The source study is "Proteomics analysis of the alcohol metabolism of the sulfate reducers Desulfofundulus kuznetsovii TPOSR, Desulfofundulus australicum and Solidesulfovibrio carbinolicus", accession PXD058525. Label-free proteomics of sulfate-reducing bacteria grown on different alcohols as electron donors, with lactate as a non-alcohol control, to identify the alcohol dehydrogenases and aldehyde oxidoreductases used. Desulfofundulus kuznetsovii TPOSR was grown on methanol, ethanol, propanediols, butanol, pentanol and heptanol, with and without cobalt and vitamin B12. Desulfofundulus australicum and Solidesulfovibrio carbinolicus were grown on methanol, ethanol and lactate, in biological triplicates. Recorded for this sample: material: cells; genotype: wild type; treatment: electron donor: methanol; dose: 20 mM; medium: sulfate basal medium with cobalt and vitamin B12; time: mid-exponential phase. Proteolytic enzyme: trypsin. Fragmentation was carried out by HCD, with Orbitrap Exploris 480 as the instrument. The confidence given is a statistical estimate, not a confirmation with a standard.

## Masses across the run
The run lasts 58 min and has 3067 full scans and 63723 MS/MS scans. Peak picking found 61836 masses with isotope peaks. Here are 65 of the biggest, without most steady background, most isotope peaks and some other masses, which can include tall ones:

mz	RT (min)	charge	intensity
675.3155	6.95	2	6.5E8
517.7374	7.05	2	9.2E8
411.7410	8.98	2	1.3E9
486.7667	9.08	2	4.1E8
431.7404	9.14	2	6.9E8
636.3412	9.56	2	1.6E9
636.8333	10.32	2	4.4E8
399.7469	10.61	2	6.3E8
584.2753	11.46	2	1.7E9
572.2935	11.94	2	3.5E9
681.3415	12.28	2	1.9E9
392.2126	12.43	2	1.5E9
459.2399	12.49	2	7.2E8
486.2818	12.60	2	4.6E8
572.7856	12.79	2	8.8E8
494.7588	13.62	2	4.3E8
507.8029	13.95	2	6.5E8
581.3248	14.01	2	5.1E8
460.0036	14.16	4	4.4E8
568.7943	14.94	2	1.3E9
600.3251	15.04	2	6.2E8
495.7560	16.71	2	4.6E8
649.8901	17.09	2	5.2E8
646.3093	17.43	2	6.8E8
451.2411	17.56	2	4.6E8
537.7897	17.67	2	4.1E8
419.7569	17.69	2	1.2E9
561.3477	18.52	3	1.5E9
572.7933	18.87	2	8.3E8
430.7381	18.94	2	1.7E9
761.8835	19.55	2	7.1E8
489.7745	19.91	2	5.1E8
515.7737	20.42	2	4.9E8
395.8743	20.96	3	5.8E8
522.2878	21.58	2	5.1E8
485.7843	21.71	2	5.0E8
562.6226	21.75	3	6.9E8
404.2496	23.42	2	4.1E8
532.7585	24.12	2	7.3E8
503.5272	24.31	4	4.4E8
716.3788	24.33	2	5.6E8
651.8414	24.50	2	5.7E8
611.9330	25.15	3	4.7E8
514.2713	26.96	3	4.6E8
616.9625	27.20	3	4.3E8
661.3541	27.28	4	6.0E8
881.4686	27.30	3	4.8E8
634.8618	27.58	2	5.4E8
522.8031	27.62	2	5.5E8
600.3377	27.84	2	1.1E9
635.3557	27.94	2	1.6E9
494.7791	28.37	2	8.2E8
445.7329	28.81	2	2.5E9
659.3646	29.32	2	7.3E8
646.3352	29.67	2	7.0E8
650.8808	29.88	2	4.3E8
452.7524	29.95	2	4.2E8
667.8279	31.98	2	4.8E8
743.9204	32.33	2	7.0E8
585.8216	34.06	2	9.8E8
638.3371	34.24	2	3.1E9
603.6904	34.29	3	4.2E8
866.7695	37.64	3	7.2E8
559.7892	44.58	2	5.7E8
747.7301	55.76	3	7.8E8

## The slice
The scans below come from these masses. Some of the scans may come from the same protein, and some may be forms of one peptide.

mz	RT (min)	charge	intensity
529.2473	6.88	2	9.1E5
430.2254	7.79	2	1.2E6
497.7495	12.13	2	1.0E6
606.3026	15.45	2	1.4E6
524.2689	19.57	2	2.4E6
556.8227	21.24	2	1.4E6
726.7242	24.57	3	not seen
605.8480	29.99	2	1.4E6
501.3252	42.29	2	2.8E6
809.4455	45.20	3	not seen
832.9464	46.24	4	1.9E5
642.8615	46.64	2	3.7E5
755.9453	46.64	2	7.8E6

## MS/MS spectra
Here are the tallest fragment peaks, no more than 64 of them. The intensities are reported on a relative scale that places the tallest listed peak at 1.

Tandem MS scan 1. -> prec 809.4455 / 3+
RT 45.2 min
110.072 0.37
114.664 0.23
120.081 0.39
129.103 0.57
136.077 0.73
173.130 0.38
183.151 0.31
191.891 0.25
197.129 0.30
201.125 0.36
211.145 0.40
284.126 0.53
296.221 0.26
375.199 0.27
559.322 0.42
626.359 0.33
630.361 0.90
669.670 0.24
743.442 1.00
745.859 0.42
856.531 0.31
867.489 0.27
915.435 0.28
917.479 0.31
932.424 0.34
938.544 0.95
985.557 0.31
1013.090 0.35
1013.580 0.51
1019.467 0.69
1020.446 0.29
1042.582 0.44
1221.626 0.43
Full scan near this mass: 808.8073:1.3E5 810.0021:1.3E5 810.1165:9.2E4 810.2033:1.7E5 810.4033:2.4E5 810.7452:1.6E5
Top hit: VRQLEALGAPADYGEILAAIEAR
How sure: fairly high, 90%
Matched peaks:
375.199 y3
559.322 y5
630.361 y6
743.442 y7
856.531 y8
985.557 y9
1042.582 y10
626.359 b5
867.489 b8
938.544 b9
284.126 internal PAD
136.077 immonium Y

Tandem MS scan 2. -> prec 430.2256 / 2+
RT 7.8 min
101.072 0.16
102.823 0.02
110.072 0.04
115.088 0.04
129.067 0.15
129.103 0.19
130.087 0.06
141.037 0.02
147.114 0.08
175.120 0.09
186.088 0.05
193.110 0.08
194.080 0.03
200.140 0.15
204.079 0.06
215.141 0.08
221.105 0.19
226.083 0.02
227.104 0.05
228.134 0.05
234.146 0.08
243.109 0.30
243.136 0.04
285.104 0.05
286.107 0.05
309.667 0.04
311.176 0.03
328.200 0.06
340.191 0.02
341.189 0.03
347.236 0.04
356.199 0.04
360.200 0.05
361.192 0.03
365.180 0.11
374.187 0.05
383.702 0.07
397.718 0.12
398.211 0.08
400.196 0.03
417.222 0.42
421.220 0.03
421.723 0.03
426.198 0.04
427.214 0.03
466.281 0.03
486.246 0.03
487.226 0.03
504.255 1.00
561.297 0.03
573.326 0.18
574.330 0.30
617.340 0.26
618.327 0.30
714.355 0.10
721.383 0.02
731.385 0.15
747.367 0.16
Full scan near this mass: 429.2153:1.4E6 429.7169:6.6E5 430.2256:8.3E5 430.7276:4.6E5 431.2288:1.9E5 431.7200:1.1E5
Top hit: GANLSGGQR
How sure: high, 99%
Matched peaks:
175.120 y1
360.200 y3
417.222 y4
504.255 y5
617.340 y6
731.385 y7
129.067 b2
243.109 b3
356.199 b4
400.196 y4-NH3
486.246 y5-H2O
487.226 y5-NH3
714.355 y7-NH3
226.083 b3-NH3
426.198 b5-NH3
101.072 a2
328.200 a4
421.220 precursor-H2O++
186.088 internal AN
200.140 internal NL-CO
228.134 internal NL

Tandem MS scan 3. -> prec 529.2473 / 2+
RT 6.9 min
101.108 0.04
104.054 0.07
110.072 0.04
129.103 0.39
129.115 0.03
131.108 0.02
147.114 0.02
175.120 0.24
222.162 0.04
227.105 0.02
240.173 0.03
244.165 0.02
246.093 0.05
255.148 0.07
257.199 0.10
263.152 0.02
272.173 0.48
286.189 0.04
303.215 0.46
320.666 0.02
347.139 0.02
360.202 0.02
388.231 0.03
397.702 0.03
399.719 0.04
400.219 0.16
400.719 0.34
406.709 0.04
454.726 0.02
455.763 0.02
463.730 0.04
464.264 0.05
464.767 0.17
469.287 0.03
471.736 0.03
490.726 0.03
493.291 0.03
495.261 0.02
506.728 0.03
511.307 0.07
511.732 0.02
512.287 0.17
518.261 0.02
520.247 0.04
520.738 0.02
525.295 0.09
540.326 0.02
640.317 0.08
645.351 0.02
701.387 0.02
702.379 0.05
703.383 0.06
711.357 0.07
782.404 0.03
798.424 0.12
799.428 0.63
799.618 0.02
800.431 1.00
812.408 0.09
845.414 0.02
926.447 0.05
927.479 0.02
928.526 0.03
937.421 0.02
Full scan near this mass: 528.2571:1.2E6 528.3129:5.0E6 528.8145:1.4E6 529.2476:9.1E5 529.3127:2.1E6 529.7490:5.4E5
Top hit: MNTADHAAAR
How sure: high, 99%
Matched peaks:
175.120 y1
388.231 y4
525.295 y5
263.152 y5++
640.317 y6
320.666 y6++
711.357 y7
812.408 y8
406.709 y8++
926.447 y9
463.730 y9++
246.093 b2
347.139 b3
397.702 y8-H2O++
454.726 y9-H2O++
520.247 precursor-H2O++
520.738 precursor-NH3++
104.054 immonium M
110.072 immonium H
129.115 immonium R

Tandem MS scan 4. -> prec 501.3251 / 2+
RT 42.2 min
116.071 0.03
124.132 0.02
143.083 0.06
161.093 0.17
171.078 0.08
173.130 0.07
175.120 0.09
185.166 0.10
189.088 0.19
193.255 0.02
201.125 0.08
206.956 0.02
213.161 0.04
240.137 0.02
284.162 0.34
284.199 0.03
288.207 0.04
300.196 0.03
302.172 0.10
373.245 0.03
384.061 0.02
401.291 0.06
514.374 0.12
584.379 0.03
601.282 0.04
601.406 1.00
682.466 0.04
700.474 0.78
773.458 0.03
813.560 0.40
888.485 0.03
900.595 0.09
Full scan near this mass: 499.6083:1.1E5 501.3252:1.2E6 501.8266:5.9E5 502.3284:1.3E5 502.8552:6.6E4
Top hit: TSLVSLLLR
How sure: high, 99%
Matched peaks:
175.120 y1
288.207 y2
401.291 y3
514.374 y4
601.406 y5
700.474 y6
813.560 y7
900.595 y8
189.088 b2
302.172 b3
584.379 y5-NH3
682.466 y6-H2O
171.078 b2-H2O
284.162 b3-H2O
161.093 a2
173.130 internal SL-CO
185.166 internal LV-CO
201.125 internal SL
213.161 internal LV
300.196 internal SLV

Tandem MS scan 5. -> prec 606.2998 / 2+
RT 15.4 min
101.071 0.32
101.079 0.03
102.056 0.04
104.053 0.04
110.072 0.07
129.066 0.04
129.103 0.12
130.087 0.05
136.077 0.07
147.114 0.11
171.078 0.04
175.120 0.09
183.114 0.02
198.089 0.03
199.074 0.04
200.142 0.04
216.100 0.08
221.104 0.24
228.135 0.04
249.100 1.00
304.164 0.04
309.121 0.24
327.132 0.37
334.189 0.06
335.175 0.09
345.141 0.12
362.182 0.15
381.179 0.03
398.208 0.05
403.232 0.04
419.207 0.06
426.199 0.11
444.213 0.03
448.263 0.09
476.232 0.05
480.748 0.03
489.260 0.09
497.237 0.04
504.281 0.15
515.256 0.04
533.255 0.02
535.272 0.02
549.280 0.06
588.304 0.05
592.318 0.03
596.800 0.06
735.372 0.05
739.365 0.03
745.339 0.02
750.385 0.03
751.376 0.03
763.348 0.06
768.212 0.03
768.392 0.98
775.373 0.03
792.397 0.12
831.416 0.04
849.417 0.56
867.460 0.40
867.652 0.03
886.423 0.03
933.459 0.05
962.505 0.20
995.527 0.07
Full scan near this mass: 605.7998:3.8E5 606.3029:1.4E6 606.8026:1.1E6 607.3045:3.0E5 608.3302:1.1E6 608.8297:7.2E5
Top hit: ESQVYTTVER
How sure: high, 99%
Matched peaks:
175.120 y1
304.164 y2
403.232 y3
504.281 y4
768.392 y6
867.460 y7
995.527 y8
345.141 b3
444.213 b4
588.304 y5-NH3
750.385 y6-H2O
751.376 y6-NH3
489.260 y8-H2O++
199.074 b2-H2O
327.132 b3-H2O
426.199 b4-H2O
102.056 a1
101.071 immonium Q
136.077 immonium Y

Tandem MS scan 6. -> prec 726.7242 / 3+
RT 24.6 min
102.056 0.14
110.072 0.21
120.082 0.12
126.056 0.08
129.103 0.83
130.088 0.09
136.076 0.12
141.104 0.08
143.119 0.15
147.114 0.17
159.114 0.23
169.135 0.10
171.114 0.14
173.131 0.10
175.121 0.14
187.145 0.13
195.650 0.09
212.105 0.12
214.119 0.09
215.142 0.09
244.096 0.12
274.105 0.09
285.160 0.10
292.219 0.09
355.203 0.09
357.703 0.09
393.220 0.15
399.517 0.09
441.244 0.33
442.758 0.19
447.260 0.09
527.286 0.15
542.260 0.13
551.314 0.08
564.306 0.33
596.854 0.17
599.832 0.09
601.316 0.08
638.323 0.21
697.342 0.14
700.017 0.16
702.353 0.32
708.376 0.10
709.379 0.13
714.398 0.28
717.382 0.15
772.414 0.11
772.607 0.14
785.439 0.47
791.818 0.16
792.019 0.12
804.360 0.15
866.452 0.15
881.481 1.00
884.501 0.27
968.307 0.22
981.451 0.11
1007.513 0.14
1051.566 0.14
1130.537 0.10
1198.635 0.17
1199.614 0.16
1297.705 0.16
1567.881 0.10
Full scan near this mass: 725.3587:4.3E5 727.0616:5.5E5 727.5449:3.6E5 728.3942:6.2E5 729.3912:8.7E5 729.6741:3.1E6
Top hit: RVMDVLAVNEAVPEKPDAPK
How sure: fairly high, 90%
Matched peaks:
147.114 y1
527.286 y5
881.481 y8
441.244 y8++
1051.566 y10
601.316 b5
714.398 b6
357.703 b6++
785.439 b7
393.220 b7++
884.501 b8
442.758 b8++
564.306 b10++
1198.635 b11
599.832 b11++
1297.705 b12
129.103 y1-H2O
130.088 y1-NH3
866.452 b16-NH3++
1007.513 b19-H2O++
285.160 internal AVN
638.323 internal PEKPDA
102.056 immonium E

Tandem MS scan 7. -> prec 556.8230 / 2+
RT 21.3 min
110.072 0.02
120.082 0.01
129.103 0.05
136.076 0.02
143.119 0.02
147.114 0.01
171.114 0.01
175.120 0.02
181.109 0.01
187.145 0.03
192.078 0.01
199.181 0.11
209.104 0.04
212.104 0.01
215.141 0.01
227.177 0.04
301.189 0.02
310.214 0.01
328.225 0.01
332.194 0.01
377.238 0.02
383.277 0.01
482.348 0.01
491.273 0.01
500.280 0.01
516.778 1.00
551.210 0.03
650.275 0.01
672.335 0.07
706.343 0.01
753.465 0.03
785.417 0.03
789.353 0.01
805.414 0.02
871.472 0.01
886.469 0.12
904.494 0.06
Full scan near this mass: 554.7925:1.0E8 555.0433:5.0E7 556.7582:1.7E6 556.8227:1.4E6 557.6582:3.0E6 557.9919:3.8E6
Top hit: IITIDGPAGAGK
How sure: high, 99%
Matched peaks:
147.114 y1
332.194 y4
500.280 y6
672.335 y8
785.417 y9
886.469 y10
227.177 b2
328.225 b3
129.103 y1-H2O
491.273 y11-H2O++
310.214 b3-H2O
199.181 a2
Looks chimeric with: AVYEKDVLPNLKPGK, charge 3, m/z 557.66; its peaks: b2 171.114, y3 301.189, b6 706.343, y7 753.465, b7 805.414

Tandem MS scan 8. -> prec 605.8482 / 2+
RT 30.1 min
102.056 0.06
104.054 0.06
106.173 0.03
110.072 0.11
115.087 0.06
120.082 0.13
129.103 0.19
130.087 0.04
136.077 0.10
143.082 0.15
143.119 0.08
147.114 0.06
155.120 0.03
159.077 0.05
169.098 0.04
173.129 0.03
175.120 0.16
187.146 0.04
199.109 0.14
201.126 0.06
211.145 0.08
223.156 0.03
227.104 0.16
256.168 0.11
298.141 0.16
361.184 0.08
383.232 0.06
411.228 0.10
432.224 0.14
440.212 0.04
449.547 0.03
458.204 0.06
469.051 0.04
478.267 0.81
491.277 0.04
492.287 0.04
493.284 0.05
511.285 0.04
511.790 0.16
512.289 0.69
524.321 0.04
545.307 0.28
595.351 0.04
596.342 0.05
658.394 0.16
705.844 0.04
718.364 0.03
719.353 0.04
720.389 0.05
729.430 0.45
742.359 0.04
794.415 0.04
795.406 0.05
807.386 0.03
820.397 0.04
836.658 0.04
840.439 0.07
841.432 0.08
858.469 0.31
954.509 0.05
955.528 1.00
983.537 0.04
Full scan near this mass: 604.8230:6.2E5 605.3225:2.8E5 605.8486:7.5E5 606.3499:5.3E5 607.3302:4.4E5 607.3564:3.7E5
Top hit: AALPEAILAGER
How sure: high, 99%
Matched peaks:
175.120 y1
361.184 y3
432.224 y4
545.307 y5
658.394 y6
729.430 y7
858.469 y8
955.528 y9
478.267 y9++
143.082 b2
256.168 b3
115.087 a2
199.109 internal PE-CO
211.145 internal LP
227.104 internal PE
298.141 internal PEA
411.228 internal ALPE
595.351 internal PEAILA
102.056 immonium E

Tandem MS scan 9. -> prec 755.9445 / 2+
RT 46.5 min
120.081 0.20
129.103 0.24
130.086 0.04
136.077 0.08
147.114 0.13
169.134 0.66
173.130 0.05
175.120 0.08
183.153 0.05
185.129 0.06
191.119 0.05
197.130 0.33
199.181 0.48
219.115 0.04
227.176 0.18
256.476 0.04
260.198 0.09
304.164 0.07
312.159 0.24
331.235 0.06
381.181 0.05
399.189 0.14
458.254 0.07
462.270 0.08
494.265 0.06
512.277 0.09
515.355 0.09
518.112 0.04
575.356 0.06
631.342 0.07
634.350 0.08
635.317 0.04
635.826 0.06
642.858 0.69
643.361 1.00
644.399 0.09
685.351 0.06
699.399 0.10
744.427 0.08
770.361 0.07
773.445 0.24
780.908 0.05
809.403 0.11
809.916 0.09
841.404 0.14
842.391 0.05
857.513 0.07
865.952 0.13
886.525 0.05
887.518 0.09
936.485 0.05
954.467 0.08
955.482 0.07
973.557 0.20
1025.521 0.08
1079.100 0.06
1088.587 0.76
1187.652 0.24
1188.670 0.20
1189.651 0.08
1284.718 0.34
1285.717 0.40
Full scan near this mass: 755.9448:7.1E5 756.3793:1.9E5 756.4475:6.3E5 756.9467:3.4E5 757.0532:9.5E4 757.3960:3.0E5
Top hit: ILPVDSIEEALALK
How sure: high, 99%
Matched peaks:
147.114 y1
260.198 y2
331.235 y3
515.355 y5
644.399 y6
773.445 y7
886.525 y8
973.557 y9
1088.587 y10
1187.652 y11
1284.718 y12
642.858 y12++
699.399 y13++
227.176 b2
129.103 y1-H2O
130.086 y1-NH3
634.350 y12-NH3++
199.181 a2
399.189 internal PVDS
643.361 y12++ M+1
1285.717 y12 M+1

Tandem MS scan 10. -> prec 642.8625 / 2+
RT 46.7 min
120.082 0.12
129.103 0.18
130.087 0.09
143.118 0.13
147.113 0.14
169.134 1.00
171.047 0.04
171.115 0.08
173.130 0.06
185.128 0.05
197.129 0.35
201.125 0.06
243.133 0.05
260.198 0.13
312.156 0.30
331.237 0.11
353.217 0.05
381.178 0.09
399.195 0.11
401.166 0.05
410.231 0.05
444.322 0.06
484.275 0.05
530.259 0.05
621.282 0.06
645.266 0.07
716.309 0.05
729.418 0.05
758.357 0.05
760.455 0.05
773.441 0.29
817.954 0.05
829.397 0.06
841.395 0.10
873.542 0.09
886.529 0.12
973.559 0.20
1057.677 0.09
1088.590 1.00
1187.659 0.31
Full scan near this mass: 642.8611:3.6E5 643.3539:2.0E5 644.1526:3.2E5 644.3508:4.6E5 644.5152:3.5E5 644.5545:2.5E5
Against scan 9, this peptide measures about 226.16 Da lighter. The two peak together, so the shorter may have broken off the longer in the ion source. The peaks in common include that scan's y1, y2, y3, y7, y8, y9, y10 and y11.
Top hit: PVDSIEEALALK
How sure: high, 99%
Matched peaks:
147.113 y1
260.198 y2
331.237 y3
444.322 y4
773.441 y7
886.529 y8
973.559 y9
1088.590 y10
1187.659 y11
197.129 b2
312.156 b3
841.395 b8
129.103 y1-H2O
130.087 y1-NH3
381.178 b4-H2O
169.134 a2
173.130 internal SI-CO
185.128 internal AL
201.125 internal SI
243.133 internal IE

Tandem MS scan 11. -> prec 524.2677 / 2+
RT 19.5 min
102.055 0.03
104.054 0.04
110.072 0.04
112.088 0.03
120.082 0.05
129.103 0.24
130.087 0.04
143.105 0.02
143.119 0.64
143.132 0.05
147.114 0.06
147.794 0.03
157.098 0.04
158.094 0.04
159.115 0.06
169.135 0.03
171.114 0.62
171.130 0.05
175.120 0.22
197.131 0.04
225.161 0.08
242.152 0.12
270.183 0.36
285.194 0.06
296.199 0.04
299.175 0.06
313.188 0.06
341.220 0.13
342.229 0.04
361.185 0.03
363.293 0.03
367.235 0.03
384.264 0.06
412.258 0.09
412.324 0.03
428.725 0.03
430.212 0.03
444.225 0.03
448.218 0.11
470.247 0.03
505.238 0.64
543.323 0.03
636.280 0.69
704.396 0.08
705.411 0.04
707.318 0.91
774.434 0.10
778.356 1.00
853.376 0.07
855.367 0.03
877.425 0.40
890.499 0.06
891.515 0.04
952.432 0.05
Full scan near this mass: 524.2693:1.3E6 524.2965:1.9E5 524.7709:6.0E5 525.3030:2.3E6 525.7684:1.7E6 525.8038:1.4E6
Top hit: GIVAAMGSADR
How sure: high, 99%
Matched peaks:
175.120 y1
361.185 y3
448.218 y4
505.238 y5
636.280 y6
707.318 y7
778.356 y8
877.425 y9
171.114 b2
270.183 b3
341.220 b4
412.258 b5
158.094 y1-NH3
143.119 a2
384.264 a5
242.152 internal VAA
104.054 immonium M
112.088 immonium R-NH3

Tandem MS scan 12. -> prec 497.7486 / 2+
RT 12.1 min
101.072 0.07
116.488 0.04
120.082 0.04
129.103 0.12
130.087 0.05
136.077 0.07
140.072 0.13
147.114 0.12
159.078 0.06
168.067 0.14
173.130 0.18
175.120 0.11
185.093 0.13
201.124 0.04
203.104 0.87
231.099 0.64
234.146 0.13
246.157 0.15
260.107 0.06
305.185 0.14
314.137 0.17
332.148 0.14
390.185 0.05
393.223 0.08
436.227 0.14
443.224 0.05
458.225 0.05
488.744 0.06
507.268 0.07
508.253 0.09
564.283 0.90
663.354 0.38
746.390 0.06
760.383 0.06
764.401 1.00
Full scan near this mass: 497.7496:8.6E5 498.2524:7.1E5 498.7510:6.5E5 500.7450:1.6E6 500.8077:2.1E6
Top hit: TETVGAMASK
How sure: high, 99%
Matched peaks:
147.114 y1
234.146 y2
305.185 y3
436.227 y4
507.268 y5
564.283 y6
663.354 y7
764.401 y8
231.099 b2
332.148 b3
129.103 y1-H2O
130.087 y1-NH3
746.390 y8-H2O
314.137 b3-H2O
203.104 a2
488.744 precursor-H2O++
159.078 internal AS
173.130 internal TV-CO
201.124 internal TV
260.107 internal GAM

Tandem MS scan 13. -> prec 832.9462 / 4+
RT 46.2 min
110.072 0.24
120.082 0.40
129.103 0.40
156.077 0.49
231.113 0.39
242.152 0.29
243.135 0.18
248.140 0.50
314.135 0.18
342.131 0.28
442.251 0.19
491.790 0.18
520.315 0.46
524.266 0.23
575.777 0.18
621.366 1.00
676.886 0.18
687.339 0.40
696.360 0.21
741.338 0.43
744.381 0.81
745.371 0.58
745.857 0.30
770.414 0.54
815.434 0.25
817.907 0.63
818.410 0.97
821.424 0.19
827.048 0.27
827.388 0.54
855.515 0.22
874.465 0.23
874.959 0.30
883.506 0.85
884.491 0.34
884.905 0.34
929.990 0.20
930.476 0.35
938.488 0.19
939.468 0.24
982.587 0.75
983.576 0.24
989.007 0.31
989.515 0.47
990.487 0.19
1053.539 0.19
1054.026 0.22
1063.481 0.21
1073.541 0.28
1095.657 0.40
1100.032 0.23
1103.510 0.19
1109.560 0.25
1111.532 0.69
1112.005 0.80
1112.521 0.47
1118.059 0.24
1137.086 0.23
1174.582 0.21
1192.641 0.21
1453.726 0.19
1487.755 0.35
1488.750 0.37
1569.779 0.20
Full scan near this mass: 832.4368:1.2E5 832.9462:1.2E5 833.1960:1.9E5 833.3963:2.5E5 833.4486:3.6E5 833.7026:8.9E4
Top hit: SLRDNIAIVLQETQLFPMSVHDNIAYGKR
How sure: fairly high, 90%
Matched peaks:
1073.541 y9
1487.755 y13
744.381 y13++
817.907 y14++
874.465 y15++
938.488 y16++
989.007 y17++
1053.539 y18++
745.371 y19+++
770.414 b7
883.506 b8
442.251 b8++
982.587 b9
491.790 b9++
1095.657 b10
676.886 b12++
687.339 y12-NH3++
929.990 y16-NH3++
855.515 a8
110.072 immonium H
120.082 immonium F
818.410 y14++ M+1
989.515 y17++ M+1
1488.750 y13 M+1

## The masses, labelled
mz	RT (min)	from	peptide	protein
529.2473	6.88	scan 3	MNTADHAAAR	cmk
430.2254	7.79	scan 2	GANLSGGQR	ABC transporter ATP-binding protein (A0A4V0YR30)
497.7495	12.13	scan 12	TETVGAMASK	cmk
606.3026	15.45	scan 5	ESQVYTTVER	ABC transporter ATP-binding protein (A0A4V0YR30)
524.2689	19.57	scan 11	GIVAAMGSADR	Probable 2-phosphosulfolactate phosphatase (A0A4P6HG31)
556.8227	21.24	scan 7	IITIDGPAGAGK	cmk
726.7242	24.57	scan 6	RVMDVLAVNEAVPEKPDAPK	ABC transporter ATP-binding protein (A0A4V0YR30)
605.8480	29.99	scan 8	AALPEAILAGER	Probable 2-phosphosulfolactate phosphatase (A0A4P6HG31)
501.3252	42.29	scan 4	TSLVSLLLR	ABC transporter ATP-binding protein (A0A4V0YR30)
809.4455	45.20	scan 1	VRQLEALGAPADYGEILAAIEAR	cmk
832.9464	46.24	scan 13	SLRDNIAIVLQETQLFPMSVHDNIAYGKR	ABC transporter ATP-binding protein (A0A4V0YR30)
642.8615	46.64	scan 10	PVDSIEEALALK	Probable 2-phosphosulfolactate phosphatase (A0A4P6HG31)
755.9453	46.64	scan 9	ILPVDSIEEALALK	Probable 2-phosphosulfolactate phosphatase (A0A4P6HG31)

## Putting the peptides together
- Scans 1, 3, 7 and 12: 4 peptides of Cytidylate kinase (cmk, A0A4P6HME4, Solidesulfovibrio carbinolicus). These scans cover residues 1-10, 12-23, 97-106 and 163-185 of its 229 residues.
- Scans 2, 4, 5, 6 and 13: 5 peptides of ABC transporter ATP-binding protein (C3Y92_14525, A0A4V0YR30, Solidesulfovibrio carbinolicus). These scans cover residues 206-215, 323-342, 390-398, 421-449 and 484-492 of its 601 residues.
- Scans 8, 9, 10 and 11: 4 peptides of Probable 2-phosphosulfolactate phosphatase (C3Y92_01040, A0A4P6HG31, Solidesulfovibrio carbinolicus). These scans cover residues 42-67 and 104-114 of its 243 residues.